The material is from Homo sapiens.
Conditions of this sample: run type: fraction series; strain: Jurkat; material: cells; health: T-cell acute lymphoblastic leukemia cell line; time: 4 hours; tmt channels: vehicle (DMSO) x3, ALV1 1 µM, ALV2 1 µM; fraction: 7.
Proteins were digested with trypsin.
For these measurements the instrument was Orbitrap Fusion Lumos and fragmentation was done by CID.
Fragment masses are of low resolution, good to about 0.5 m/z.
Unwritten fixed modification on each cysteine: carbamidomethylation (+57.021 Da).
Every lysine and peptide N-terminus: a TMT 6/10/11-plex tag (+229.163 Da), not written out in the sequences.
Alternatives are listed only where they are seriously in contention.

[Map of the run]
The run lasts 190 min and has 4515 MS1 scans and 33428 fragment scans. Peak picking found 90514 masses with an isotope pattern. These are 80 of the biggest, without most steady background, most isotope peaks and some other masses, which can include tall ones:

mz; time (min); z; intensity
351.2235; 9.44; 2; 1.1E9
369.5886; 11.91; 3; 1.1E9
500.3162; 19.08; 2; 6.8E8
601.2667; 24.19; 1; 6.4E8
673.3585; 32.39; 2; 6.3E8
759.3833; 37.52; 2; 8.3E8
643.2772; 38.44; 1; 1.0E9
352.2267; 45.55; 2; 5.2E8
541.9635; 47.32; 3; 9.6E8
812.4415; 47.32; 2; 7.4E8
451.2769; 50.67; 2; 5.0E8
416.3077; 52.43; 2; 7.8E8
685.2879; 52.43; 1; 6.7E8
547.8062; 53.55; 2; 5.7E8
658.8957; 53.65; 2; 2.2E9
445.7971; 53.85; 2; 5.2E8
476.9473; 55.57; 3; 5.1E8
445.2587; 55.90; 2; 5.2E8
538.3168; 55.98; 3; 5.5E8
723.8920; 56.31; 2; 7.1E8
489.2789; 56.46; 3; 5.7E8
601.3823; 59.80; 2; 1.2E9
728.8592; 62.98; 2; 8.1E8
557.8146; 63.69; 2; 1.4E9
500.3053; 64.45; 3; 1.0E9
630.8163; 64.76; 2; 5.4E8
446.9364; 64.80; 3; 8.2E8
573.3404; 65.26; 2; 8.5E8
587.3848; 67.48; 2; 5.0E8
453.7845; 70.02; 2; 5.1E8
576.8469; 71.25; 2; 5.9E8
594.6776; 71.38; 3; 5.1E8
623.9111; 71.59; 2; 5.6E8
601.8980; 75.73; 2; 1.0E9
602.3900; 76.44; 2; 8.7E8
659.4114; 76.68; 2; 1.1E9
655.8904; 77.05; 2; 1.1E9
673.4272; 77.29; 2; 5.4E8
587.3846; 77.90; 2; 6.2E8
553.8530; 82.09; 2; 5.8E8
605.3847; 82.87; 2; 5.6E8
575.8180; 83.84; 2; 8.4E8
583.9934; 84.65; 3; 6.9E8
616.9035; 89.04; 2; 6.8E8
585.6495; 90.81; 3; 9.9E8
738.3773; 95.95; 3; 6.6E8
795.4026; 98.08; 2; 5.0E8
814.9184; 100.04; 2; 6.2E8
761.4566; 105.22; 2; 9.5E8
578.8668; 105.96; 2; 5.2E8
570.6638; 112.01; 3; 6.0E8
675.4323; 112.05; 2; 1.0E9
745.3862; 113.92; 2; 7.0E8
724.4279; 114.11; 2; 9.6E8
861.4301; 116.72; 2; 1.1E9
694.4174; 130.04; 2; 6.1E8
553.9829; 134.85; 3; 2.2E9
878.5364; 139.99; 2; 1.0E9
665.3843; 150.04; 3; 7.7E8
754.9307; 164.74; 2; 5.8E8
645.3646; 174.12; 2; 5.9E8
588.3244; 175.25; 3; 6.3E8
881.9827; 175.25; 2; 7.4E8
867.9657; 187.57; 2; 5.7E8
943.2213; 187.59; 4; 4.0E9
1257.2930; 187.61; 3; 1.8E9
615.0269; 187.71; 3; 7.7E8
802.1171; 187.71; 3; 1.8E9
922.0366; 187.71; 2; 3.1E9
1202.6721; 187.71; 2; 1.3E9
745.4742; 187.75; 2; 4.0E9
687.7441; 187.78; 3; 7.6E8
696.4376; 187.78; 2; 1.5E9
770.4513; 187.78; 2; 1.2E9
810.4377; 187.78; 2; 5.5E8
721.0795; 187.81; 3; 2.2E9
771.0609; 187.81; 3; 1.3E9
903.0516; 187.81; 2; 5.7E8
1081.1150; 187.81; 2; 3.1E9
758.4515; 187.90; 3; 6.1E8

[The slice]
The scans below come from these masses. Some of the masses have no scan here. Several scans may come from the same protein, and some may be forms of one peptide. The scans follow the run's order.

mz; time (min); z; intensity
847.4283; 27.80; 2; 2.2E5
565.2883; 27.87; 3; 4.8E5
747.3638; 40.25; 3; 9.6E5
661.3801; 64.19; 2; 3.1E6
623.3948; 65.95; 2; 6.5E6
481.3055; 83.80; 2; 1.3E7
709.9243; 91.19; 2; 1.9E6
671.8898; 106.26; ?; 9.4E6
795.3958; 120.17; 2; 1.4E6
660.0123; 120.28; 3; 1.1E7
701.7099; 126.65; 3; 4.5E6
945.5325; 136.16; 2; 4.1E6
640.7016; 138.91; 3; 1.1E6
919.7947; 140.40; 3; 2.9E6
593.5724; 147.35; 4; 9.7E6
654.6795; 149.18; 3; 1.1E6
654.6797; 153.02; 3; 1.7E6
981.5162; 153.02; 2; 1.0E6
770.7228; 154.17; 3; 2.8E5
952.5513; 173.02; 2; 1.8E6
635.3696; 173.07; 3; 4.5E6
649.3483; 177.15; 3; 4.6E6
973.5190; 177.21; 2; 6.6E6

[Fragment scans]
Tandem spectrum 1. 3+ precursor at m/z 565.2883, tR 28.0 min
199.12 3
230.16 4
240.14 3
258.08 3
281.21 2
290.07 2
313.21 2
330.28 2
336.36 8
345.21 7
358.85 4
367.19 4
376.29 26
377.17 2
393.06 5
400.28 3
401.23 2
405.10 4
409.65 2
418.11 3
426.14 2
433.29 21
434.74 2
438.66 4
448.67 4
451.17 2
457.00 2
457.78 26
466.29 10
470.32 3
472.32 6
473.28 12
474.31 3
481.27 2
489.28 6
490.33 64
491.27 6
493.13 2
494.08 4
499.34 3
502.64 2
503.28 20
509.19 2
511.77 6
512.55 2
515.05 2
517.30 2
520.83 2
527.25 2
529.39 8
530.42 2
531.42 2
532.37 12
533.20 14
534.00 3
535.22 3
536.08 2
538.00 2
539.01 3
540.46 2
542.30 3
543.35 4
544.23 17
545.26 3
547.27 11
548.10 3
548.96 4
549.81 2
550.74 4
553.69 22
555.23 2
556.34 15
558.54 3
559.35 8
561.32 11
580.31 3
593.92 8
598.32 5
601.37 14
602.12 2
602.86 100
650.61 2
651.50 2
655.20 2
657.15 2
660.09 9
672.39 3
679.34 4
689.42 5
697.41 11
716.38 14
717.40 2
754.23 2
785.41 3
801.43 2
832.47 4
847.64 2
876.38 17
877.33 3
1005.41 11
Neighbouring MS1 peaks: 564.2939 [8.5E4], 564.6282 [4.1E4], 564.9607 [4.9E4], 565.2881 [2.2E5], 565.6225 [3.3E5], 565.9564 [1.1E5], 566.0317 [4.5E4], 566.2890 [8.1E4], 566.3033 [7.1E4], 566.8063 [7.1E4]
Peaks accounted for: 376.29 y1 | 377.17 y1 isotope | 438.66 b5++ | 473.28 y2-NH3 | 474.31 y2-NH3 isotope | 490.33 y2 | 491.27 y2 isotope | 503.28 b6++ | 543.35 y3-H2O | 547.27 y7++ | 561.32 y3 | 593.92 b8-H2O++ | 601.37 b3 | 602.86 b8++ | 660.09 b9++ | 672.39 y4-NH3 | 689.42 y4 | 716.38 b4 | 717.40 b4 isotope | 876.38 b5 | 877.33 b5 isotope | 1005.41 b6
Assignment: ELEDCEQANK (99%)

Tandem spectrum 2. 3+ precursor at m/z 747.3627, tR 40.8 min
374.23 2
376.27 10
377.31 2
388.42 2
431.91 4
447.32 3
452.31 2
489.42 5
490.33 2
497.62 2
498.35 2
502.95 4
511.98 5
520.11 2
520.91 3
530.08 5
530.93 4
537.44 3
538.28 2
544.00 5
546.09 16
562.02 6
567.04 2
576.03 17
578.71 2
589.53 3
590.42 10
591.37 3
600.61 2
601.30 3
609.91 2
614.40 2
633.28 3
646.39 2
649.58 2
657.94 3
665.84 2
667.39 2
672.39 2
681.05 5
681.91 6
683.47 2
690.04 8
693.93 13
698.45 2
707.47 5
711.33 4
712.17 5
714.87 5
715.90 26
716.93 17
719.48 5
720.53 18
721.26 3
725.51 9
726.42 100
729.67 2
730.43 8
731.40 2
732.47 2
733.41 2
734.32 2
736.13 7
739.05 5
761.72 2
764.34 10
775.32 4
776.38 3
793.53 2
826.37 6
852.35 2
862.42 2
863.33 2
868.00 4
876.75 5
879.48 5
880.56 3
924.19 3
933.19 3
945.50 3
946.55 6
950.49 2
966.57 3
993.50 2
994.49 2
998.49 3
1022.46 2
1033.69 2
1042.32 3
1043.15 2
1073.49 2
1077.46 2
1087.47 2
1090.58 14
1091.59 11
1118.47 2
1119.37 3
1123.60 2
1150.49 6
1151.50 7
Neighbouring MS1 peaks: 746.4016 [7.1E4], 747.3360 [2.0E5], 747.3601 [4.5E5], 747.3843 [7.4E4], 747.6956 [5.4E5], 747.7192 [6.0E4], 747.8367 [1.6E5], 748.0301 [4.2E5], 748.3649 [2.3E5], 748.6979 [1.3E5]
Peaks accounted for: 376.27 y1 | 489.42 y2 | 490.33 y2 isotope | 546.09 y7++ | 576.03 b7++ | 590.42 y3 | 591.37 y3 isotope | 690.04 y9++ | 719.48 y4 | 775.32 b4 | 879.48 y5 | 880.56 y5 isotope | 1022.46 b6 | 1090.58 y7 | 1091.59 y7 isotope | 1150.49 b7
Assignment: FM(ox)NHSCQPNCETLK (99%)

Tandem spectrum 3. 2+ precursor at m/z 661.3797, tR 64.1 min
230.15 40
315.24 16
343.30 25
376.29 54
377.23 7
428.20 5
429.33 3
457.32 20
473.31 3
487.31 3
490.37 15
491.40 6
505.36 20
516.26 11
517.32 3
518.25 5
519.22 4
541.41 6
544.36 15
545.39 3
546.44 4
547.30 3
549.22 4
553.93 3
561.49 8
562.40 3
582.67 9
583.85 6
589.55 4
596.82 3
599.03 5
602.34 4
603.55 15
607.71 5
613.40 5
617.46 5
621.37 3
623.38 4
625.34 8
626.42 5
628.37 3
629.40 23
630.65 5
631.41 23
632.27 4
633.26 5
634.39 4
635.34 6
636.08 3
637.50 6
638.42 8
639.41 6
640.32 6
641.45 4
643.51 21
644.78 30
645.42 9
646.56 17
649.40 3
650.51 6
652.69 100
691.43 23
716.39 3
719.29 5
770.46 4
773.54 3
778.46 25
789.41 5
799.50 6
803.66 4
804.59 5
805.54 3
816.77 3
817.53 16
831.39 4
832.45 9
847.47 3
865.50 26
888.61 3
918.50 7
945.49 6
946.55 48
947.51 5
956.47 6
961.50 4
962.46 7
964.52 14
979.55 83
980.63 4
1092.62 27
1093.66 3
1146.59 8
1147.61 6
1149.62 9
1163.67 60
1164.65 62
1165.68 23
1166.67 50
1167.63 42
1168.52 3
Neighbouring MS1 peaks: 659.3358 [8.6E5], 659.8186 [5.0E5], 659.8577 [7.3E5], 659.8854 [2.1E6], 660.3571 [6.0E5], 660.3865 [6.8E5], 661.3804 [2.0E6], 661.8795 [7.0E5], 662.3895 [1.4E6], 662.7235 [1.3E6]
Peaks accounted for: 315.24 a1 | 343.30 b1 | 376.29 y1 | 377.23 y1 isotope | 457.32 b2 | 487.31 y2-H2O | 490.37 y6++ | 505.36 y2 | 516.26 a3 | 544.36 b3 | 545.39 b3 isotope | 613.40 b4-H2O | 631.41 b4 | 632.27 b4 isotope | 652.69 p-H2O++ | 691.43 y3 | 778.46 y4 | 799.50 b5-H2O | 817.53 b5 | 847.47 y5-H2O | 865.50 y5 | 918.50 a6 | 946.55 b6 | 947.51 b6 isotope | 961.50 y6-H2O | 979.55 y6 | 980.63 y6 isotope
Assignment: INSSWEK (99%)

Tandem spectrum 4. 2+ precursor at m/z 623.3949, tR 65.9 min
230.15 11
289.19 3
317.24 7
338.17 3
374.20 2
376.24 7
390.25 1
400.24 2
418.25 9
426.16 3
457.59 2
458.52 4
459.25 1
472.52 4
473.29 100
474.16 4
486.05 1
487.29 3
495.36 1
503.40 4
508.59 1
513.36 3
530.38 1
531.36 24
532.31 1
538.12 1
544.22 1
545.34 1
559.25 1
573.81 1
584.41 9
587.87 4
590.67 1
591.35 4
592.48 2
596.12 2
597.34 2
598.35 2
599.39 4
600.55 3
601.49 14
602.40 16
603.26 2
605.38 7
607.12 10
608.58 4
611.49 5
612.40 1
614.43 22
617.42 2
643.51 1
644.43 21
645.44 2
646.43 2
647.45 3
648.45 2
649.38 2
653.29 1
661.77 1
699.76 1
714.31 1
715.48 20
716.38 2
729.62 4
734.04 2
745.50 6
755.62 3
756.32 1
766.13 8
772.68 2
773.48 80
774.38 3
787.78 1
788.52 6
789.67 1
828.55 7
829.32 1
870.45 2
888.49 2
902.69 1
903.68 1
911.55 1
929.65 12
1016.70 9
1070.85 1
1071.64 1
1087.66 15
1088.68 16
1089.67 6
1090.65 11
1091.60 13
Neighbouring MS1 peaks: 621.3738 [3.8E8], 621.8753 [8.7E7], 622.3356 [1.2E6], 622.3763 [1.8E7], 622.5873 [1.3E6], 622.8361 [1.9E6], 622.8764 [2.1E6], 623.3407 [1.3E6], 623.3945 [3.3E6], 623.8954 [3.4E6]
Peaks accounted for: 289.19 a1 | 317.24 b1 | 376.24 y1 | 418.25 b2 | 473.29 y2 | 474.16 y2 isotope | 503.40 a3 | 513.36 b3-H2O | 531.36 b3 | 532.31 b3 isotope | 584.41 y3-H2O | 602.40 y3 | 603.26 y3 isotope | 614.43 p-H2O++ | 644.43 b4 | 645.44 b4 isotope | 715.48 y4 | 716.38 y4 isotope | 745.50 a5 | 773.48 b5 | 774.38 b5 isotope | 828.55 y5 | 870.45 b6 | 929.65 y6
Assignment: STLLEPK (99%)

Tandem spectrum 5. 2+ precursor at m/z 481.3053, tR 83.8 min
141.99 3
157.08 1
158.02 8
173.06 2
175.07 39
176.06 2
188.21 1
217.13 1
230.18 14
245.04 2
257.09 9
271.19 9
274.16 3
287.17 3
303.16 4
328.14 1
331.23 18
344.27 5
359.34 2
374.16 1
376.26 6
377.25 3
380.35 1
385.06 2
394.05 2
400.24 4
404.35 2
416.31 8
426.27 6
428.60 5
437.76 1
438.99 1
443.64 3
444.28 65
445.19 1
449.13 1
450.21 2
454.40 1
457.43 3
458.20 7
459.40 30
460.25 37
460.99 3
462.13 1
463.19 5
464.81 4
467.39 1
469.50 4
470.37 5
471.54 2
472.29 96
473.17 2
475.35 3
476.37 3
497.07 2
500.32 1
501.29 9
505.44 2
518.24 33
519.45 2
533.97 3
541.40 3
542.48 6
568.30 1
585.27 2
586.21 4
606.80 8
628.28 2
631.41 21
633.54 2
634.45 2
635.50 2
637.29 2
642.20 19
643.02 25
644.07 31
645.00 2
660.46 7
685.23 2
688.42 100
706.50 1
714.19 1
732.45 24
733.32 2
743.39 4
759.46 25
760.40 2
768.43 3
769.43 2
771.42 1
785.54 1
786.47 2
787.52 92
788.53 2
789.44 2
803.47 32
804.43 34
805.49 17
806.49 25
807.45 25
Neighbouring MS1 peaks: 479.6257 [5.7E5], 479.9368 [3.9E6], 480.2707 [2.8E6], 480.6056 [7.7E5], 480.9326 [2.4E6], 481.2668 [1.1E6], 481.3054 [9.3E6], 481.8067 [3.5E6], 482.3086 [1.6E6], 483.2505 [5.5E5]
Peaks accounted for: none made
Assignment: not identified

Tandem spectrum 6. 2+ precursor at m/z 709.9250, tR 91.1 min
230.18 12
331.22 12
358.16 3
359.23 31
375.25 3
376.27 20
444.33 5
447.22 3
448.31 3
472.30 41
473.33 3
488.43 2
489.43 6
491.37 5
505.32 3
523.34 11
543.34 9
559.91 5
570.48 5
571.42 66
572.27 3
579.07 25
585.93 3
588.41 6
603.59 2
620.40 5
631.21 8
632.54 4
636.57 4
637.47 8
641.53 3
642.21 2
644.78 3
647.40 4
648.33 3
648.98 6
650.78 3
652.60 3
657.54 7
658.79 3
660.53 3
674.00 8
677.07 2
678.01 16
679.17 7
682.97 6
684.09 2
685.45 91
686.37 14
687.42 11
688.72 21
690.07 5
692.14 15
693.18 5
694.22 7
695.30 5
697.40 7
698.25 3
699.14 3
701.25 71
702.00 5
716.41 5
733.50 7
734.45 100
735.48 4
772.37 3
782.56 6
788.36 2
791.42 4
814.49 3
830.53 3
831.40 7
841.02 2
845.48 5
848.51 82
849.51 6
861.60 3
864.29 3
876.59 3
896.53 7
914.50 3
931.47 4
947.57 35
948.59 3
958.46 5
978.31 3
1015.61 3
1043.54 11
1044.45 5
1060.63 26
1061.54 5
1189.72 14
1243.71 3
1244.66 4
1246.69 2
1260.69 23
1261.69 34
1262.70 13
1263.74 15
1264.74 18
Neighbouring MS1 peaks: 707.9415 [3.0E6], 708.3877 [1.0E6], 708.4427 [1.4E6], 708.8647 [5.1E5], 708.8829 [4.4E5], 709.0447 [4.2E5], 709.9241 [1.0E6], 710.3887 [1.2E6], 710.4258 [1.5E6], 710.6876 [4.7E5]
Peaks accounted for: 331.22 a1 | 359.23 b1 | 376.27 y1 | 444.33 a2 | 472.30 b2 | 473.33 b2 isotope | 505.32 y2-H2O | 523.34 y2 | 543.34 a3 | 571.42 b3 | 572.27 b3 isotope | 620.40 y3-NH3 | 637.47 y3 | 685.45 b4 | 686.37 b4 isotope | 701.25 p-H2O++ | 734.45 y4 | 735.48 y4 isotope | 782.56 b5 | 830.53 y5-H2O | 848.51 y5 | 849.51 y5 isotope | 896.53 b6 | 947.57 y6 | 948.59 y6 isotope | 1015.61 a7 | 1043.54 b7 | 1044.45 b7 isotope | 1060.63 y7 | 1061.54 y7 isotope
Assignment: ELVNPNFK (99%)

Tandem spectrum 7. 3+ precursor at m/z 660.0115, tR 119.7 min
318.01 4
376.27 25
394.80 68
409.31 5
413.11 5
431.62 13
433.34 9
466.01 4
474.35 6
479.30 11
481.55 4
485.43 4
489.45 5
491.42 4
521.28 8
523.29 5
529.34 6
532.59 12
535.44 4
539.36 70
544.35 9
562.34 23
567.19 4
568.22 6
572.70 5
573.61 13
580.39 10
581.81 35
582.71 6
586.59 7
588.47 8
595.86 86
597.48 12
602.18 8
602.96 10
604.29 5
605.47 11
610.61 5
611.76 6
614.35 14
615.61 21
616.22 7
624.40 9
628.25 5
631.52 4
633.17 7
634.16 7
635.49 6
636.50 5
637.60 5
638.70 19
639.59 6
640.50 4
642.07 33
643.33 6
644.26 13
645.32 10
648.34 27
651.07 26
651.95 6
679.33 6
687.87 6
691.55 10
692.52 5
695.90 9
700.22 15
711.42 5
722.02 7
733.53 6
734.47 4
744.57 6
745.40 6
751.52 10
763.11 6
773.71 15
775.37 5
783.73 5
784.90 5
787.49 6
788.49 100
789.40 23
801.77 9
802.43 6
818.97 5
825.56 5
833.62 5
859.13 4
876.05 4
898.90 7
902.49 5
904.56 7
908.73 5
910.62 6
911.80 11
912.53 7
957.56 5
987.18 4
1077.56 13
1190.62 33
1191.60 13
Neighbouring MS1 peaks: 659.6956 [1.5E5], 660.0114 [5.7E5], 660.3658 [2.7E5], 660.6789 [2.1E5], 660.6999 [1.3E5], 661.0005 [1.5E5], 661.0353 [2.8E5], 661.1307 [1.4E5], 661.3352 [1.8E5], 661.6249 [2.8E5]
Peaks accounted for: 376.27 y1 | 394.80 y4++ | 539.36 b8++ | 544.35 y2-H2O | 562.34 y2 | 595.86 b9++ | 604.29 b4 | 605.47 y8-H2O++ | 614.35 y8++ | 644.26 b10++ | 687.87 y9++ | 691.55 y3 | 692.52 y3 isotope | 751.52 b5 | 788.49 y4 | 789.40 y4 isotope | 801.77 b12++ | 1077.56 b8 | 1190.62 b9 | 1191.60 b9 isotope
Assignment: GIGM(ox)M(ox)PNDIPEWK (99%)

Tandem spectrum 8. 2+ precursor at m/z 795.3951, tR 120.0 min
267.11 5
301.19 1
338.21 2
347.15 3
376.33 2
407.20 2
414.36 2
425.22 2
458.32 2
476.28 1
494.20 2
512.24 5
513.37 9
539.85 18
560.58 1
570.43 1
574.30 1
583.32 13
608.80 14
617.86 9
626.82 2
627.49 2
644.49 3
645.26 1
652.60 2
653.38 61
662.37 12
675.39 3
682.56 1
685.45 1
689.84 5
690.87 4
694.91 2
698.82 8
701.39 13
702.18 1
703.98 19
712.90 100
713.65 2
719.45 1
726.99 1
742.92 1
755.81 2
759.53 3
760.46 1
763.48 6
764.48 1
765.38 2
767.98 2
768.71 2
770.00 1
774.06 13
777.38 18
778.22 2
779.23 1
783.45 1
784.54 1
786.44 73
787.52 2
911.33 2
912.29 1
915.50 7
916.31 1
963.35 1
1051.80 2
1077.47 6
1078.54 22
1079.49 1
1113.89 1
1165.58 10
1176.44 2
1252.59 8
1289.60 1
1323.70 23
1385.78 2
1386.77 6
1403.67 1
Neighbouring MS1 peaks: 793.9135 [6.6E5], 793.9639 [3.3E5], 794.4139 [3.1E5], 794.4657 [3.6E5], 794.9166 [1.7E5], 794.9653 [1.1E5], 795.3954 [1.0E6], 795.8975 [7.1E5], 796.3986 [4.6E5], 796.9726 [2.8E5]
Peaks accounted for: 267.11 y2 | 414.36 b2 | 425.22 y4 | 494.20 y5-H2O | 512.24 y5 | 513.37 b3 | 627.49 b4 | 675.39 y6 | 759.53 a5 | 786.44 p-H2O++ | 915.50 b6 | 916.31 b6 isotope | 1077.47 y9 | 1078.54 b7 | 1079.49 b7 isotope | 1165.58 b8 | 1252.59 b9 | 1323.70 b10
Assignment: ALVNCQYSSATF (99%)

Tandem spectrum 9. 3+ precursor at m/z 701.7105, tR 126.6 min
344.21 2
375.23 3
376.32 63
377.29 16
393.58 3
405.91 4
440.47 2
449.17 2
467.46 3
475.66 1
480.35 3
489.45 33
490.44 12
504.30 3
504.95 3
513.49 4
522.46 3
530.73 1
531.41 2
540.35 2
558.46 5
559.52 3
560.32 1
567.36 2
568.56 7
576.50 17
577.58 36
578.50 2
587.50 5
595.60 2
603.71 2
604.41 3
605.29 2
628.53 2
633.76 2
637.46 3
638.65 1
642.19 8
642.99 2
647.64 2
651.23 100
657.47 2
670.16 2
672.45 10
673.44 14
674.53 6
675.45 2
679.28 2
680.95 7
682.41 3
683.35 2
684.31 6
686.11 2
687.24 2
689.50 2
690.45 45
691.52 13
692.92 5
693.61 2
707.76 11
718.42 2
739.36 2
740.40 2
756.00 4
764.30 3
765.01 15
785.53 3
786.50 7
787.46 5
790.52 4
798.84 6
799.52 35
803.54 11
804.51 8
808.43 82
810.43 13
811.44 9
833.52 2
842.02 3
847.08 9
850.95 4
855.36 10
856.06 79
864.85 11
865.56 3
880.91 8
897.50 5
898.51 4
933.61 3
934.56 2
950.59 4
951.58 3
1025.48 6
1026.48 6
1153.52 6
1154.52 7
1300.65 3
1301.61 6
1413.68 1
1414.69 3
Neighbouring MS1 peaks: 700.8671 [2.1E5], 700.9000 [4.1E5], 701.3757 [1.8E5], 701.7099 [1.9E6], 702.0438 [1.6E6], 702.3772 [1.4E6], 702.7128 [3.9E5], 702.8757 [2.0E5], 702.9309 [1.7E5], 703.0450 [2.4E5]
Peaks accounted for: 376.32 y1 | 377.29 y1 isotope | 480.35 b2 | 489.45 y2 | 490.44 y2 isotope | 558.46 y3-H2O | 567.36 b3 | 576.50 y3 | 577.58 b9++ | 651.23 b10++ | 672.45 y4-H2O | 673.44 y4-NH3 | 674.53 y4-NH3 isotope | 682.41 b4 | 690.45 y4 | 691.52 y4 isotope | 707.76 b11++ | 739.36 b5 | 785.53 y5-H2O | 786.50 y5-NH3 | 803.54 y5 | 810.43 b6 | 811.44 b6 isotope | 855.36 b14-H2O++ | 864.85 b14++ | 897.50 b7 | 933.61 y6-NH3 | 934.56 y6-NH3 isotope | 950.59 y6 | 1025.48 b8 | 1153.52 b9 | 1300.65 b10 | 1413.68 b11
Assignment: SYSDGASQQFLNSIK (99%)

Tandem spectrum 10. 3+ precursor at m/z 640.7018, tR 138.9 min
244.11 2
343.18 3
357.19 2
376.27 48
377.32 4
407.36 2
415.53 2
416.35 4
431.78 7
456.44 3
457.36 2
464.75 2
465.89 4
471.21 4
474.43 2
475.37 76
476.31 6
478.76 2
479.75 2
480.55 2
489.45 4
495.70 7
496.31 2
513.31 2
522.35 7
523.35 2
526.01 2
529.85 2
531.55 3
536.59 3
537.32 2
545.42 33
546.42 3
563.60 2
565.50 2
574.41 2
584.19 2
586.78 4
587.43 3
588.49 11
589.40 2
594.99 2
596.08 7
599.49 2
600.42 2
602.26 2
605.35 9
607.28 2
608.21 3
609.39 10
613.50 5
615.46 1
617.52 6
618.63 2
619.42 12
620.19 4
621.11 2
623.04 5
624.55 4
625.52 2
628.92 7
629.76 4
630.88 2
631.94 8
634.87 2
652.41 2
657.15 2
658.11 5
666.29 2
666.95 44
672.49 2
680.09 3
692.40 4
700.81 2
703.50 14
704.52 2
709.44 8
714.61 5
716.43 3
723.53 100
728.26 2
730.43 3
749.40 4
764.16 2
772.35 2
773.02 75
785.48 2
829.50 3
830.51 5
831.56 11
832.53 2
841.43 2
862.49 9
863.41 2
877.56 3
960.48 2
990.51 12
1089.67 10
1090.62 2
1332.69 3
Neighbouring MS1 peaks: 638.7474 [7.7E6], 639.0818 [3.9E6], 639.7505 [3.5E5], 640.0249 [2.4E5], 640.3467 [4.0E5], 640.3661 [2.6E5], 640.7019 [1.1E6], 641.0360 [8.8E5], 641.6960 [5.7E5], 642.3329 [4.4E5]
Peaks accounted for: 376.27 y1 | 416.35 y5++ | 431.78 b6++ | 465.89 y6++ | 475.37 y2 | 476.31 y2 isotope | 529.85 y7++ | 545.42 b8++ | 587.43 b3-H2O | 588.49 y3 | 589.40 y3 isotope | 605.35 b3 | 609.39 b9++ | 666.95 b10++ | 692.40 b4 | 703.50 y4 | 704.52 y4 isotope | 723.53 b11++ | 749.40 b5 | 831.56 y5 | 832.53 y5 isotope | 862.49 b6 | 863.41 b6 isotope | 990.51 b7 | 1089.67 b8 | 1090.62 b8 isotope | 1332.69 b10
Assignment: M(ox)DISGLQVQDIVK (99%)

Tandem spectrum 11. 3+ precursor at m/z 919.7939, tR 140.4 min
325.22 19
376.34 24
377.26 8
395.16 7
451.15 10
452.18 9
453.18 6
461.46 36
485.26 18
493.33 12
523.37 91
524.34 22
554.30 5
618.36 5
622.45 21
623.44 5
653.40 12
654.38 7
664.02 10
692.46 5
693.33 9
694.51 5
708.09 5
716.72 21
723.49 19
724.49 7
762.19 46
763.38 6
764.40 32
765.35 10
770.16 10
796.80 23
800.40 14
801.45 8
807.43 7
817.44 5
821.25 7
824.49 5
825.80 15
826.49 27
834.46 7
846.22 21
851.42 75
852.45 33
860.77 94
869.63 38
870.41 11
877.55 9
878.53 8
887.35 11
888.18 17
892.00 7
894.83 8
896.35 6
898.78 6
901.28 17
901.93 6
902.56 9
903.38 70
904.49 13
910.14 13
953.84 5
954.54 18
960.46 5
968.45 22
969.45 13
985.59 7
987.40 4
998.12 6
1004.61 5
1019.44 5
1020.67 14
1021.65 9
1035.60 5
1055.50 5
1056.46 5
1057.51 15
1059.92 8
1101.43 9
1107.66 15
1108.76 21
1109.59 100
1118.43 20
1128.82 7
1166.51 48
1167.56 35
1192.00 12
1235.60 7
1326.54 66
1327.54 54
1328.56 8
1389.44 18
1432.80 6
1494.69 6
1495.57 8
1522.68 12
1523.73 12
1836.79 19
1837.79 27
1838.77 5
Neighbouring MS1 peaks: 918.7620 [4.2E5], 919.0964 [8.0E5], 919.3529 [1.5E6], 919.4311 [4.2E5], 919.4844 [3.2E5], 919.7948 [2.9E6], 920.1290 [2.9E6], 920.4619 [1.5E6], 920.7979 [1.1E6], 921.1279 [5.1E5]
Peaks accounted for: 376.34 y1 | 377.26 y1 isotope | 461.46 y6++ | 523.37 y2 | 524.34 y2 isotope | 554.30 y8++ | 618.36 y9++ | 622.45 y3 | 623.44 y3 isotope | 664.02 b10++ | 693.33 b4 | 694.51 b4 isotope | 716.72 y11++ | 723.49 y4 | 724.49 y4 isotope | 762.19 b12++ | 764.40 b5 | 765.35 b5 isotope | 796.80 y12++ | 807.43 y5-NH3 | 824.49 y5 | 825.80 b13++ | 851.42 b6 | 852.45 b6 isotope | 869.63 b14++ | 910.14 b15-H2O++ | 1020.67 y7 | 1021.65 y7 isotope | 1035.60 b8 | 1107.66 y8 | 1118.43 b19++ | 1166.51 b9 | 1167.56 b9 isotope | 1192.00 b20++ | 1326.54 b10 | 1327.54 b10 isotope | 1522.68 b12 | 1523.73 b12 isotope | 1836.79 b15 | 1837.79 b15 isotope
Assignment: SCSEASPSMCPVQSVPTTVFK (99%)

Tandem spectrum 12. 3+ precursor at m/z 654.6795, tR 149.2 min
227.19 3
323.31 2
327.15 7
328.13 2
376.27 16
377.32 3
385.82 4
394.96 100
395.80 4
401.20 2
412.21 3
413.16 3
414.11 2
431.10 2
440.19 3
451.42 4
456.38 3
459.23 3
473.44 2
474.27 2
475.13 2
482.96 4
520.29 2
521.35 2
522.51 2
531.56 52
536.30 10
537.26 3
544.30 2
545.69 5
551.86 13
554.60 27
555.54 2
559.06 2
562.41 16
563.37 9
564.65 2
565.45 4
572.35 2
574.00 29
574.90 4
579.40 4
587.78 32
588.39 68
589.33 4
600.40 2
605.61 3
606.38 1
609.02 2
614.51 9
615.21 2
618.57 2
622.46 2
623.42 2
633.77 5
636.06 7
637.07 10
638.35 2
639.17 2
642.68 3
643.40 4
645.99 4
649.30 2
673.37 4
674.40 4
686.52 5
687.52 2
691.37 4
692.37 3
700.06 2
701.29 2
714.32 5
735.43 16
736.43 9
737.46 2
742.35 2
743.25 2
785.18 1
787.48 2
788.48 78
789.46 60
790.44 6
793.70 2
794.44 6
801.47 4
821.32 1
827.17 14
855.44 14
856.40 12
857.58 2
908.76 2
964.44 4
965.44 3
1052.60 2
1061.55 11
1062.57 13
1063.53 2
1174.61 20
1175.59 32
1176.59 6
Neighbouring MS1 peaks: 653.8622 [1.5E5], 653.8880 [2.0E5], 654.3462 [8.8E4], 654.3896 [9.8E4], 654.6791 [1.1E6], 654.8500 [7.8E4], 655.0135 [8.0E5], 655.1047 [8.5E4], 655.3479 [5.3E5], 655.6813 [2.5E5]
Compared with scan 7, the neutral mass is about 16.00 Da lighter. Recurring here: that scan's y1, y2, y3, y4, y4++ and y8++. Shifted by that mass, divided by the ion's charge: that scan's b4 to 588.39, b5 to 735.43, b8 to 1061.55, b8++ to 531.56, b9 to 1174.61.
Peaks accounted for: 376.27 y1 | 377.32 y1 isotope | 394.96 y4++ | 531.56 b8++ | 562.41 y2 | 587.78 b9++ | 588.39 b4 | 589.33 b4 isotope | 614.51 y8++ | 691.37 y3 | 735.43 b5 | 736.43 b5 isotope | 788.48 y4 | 1061.55 b8 | 1174.61 b9
Assignment: GIGMM(ox)PNDIPEWK (95%)

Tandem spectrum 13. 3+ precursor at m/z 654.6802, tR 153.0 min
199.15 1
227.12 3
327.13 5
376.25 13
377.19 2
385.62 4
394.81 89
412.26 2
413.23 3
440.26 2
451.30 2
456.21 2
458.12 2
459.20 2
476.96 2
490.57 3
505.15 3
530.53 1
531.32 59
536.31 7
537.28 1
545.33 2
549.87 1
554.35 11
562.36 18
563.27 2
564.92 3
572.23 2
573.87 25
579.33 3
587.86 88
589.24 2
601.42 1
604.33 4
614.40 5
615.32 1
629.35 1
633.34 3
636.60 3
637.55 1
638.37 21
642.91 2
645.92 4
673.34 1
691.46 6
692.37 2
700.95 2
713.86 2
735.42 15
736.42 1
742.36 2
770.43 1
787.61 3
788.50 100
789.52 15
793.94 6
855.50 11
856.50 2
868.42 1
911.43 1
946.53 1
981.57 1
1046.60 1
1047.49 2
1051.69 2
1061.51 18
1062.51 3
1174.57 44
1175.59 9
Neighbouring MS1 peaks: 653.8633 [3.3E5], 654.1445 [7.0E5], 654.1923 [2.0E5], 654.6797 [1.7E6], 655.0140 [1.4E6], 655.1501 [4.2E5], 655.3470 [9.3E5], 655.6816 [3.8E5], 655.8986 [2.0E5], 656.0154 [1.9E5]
The same precursor as scan 12, but 4 min later. A modification may sit on another residue here, which would move the fragments between the two sites. The peaks in common include scan 12's b9, b9++, y1, y2, y3, y4, y4++ and y8++.
Peaks accounted for: 376.25 y1 | 377.19 y1 isotope | 394.81 y4++ | 531.32 b8++ | 562.36 y2 | 563.27 y2 isotope | 587.86 b9++ | 604.33 b4 | 614.40 y8++ | 636.60 b10++ | 691.46 y3 | 692.37 y3 isotope | 735.42 b5 | 736.42 b5 isotope | 788.50 y4 | 789.52 y4 isotope | 793.94 b12++ | 1061.51 b8 | 1062.51 b8 isotope | 1174.57 b9 | 1175.59 b9 isotope
Assignment: GIGM(ox)MPNDIPEWK (95%)

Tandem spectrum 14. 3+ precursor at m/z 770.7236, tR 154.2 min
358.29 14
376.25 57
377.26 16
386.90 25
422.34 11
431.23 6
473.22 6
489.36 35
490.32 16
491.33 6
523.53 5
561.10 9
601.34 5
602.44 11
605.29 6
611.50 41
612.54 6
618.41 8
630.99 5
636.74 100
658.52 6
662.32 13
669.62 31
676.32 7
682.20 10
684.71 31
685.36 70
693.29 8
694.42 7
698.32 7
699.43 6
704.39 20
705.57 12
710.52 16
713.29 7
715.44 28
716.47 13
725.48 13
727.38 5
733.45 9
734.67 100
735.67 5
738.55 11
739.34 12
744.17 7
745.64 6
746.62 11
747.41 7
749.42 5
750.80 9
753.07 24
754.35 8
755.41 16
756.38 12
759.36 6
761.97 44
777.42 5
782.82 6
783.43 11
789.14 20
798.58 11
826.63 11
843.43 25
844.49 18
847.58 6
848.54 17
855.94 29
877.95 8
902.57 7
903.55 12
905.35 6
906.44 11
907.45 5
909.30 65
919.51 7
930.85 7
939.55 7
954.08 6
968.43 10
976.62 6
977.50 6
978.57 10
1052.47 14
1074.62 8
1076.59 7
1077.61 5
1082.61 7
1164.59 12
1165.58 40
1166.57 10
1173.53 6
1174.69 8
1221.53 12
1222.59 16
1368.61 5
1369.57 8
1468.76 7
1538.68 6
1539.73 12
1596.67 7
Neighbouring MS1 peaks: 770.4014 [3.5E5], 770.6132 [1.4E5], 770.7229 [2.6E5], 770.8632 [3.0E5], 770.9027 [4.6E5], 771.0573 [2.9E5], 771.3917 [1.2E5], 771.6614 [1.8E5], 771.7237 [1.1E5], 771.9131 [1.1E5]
Peaks accounted for: 358.29 y1-H2O or y4++ | 376.25 y1 | 377.26 y1 isotope | 386.90 y5++ | 422.34 y6++ | 473.22 y2-NH3 | 489.36 b7++ | 602.44 b9-H2O++ | 611.50 b9++ | 618.41 y3 | 662.32 b4 | 684.71 b10++ | 698.32 y4-NH3 | 715.44 y4 | 716.47 y4 isotope | 725.48 b11-H2O++ | 734.67 b11++ | 749.42 a5 | 754.35 y5-H2O | 755.41 y5-NH3 | 759.36 b5-H2O | 777.42 b5 | 798.58 b13++ | 843.43 y6 | 906.44 b6 | 907.45 b6 isotope | 968.43 b16++ | 1221.53 b9 | 1368.61 b10 | 1538.68 b12
Assignment: GMMIDEADEFVAGPQNK (99%)

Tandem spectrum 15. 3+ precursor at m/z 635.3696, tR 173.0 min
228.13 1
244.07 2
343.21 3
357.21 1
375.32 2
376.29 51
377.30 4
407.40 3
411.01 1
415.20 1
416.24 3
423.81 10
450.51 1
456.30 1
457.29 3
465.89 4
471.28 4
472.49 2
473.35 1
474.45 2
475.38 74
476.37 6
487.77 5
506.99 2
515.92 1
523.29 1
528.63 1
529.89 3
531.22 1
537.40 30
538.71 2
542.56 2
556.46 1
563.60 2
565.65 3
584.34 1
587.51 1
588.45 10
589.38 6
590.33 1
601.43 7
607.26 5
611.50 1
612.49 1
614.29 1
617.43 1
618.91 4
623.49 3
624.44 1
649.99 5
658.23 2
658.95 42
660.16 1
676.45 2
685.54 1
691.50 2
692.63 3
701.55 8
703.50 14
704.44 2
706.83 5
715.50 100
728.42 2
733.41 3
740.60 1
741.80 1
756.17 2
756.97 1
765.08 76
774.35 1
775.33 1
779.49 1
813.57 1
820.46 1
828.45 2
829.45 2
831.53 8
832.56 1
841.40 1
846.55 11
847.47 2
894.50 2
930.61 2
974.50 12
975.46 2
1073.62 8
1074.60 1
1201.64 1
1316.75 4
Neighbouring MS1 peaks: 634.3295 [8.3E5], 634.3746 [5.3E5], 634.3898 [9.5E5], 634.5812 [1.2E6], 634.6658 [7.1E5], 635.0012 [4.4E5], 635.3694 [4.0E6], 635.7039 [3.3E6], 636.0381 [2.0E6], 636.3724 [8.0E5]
Compared with scan 10, the neutral mass is about 16.00 Da lighter. Recurring here: that scan's y1, y2, y3, y4, y5, y5++, y6++ and y7++. Shifted by that mass, divided by the ion's charge: that scan's b3 to 589.38, b5 to 733.41, b6 to 846.55, b6++ to 423.81, b7 to 974.50.
Peaks accounted for: 376.29 y1 | 377.30 y1 isotope | 416.24 y5++ | 423.81 b6++ | 465.89 y6++ | 475.38 y2 | 487.77 b7++ | 529.89 y7++ | 537.40 b8++ | 588.45 y3 | 589.38 b3 | 590.33 b3 isotope | 601.43 b9++ | 703.50 y4 | 704.44 y4 isotope | 733.41 b5 | 765.08 b12++ | 831.53 y5 | 832.56 y5 isotope | 846.55 b6 | 847.47 b6 isotope | 974.50 b7 | 975.46 b7 isotope | 1073.62 b8 | 1074.60 b8 isotope | 1316.75 b10
Assignment: MDISGLQVQDIVK (99%)

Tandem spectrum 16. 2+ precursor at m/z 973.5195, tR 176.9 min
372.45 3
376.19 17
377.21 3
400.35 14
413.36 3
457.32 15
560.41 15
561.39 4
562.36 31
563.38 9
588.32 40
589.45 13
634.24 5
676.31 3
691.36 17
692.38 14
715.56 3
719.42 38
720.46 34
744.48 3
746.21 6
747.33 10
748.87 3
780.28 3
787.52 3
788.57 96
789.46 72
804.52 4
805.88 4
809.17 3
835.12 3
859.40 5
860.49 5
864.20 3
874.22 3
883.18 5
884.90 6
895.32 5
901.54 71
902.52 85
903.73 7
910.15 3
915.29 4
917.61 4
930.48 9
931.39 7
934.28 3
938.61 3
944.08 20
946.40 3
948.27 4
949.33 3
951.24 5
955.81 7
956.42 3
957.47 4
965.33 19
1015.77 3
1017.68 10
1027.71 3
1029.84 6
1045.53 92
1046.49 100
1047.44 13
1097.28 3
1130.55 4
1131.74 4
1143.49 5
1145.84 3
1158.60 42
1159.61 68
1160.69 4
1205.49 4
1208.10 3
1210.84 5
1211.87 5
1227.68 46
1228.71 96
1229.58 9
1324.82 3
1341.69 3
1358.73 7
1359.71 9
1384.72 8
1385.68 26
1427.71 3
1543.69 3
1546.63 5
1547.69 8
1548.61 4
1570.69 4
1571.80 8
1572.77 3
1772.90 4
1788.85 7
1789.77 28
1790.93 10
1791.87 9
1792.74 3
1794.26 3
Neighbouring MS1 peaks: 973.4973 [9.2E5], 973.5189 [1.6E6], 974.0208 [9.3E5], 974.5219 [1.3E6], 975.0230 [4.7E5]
Relative to scan 12, this peptide measures about 15.99 Da lighter. The peaks in common include that scan's b4, y1, y2 and y4. Shifted by that mass: scan 12's b5 to 719.42, b8 to 1045.53, b9 to 1158.60.
Peaks accounted for: 376.19 y1 | 377.21 y1 isotope | 400.35 b2 | 457.32 b3 | 560.41 a4 | 562.36 y2 | 563.38 y2 isotope | 588.32 b4 | 589.45 b4 isotope | 691.36 y3 or a5 | 719.42 b5 | 788.57 y4 | 901.54 y5 | 930.48 b7 | 965.33 p-NH3++ | 1045.53 b8 | 1158.60 b9 | 1227.68 y8 | 1341.69 y9-NH3 | 1358.73 y9 | 1384.72 b11 | 1570.69 b12
Assignment: GIGMMPNDIPEWK (99%)

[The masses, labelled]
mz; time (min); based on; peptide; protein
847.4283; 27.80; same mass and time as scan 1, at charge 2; ELEDCEQANK; ERO1B
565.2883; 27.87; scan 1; ELEDCEQANK; ERO1B
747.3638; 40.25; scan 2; FM(ox)NHSCQPNCETLK; NSD2
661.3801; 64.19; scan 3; INSSWEK; CASP8AP2
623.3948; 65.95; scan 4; STLLEPK; CASP8AP2
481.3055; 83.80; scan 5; unknown; -
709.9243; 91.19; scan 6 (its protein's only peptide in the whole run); ELVNPNFK; RBL2 (rests on one peptide)
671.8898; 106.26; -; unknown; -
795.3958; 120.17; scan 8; ALVNCQYSSATF; EXOSC4
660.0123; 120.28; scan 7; GIGM(ox)M(ox)PNDIPEWK; DHX8
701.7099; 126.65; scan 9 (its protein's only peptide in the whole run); SYSDGASQQFLNSIK; UBXN2A (rests on one peptide)
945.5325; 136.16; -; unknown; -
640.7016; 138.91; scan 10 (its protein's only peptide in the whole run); M(ox)DISGLQVQDIVK; FGD3 (rests on one peptide)
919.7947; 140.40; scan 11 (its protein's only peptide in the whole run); SCSEASPSMCPVQSVPTTVFK; KDM3A (rests on one peptide)
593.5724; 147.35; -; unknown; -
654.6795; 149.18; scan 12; GIGMM(ox)PNDIPEWK; DHX8
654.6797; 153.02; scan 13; GIGM(ox)MPNDIPEWK; DHX8
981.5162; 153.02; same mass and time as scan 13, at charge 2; GIGM(ox)MPNDIPEWK; DHX8
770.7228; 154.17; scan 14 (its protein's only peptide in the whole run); GMMIDEADEFVAGPQNK; INTS6 (or a close relative) (rests on one peptide)
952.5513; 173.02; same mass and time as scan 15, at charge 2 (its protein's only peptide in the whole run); MDISGLQVQDIVK; FGD3 (rests on one peptide)
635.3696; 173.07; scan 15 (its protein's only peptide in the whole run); MDISGLQVQDIVK; FGD3 (rests on one peptide)
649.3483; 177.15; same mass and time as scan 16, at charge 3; GIGMMPNDIPEWK; DHX8
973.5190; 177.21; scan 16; GIGMMPNDIPEWK; DHX8

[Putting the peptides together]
- Scans 3 and 4: 2 peptides of CASP8-associated protein 2 (CASP8AP2, Q9UKL3). These scans cover residues 318-324 and 629-635 of its 1982 residues.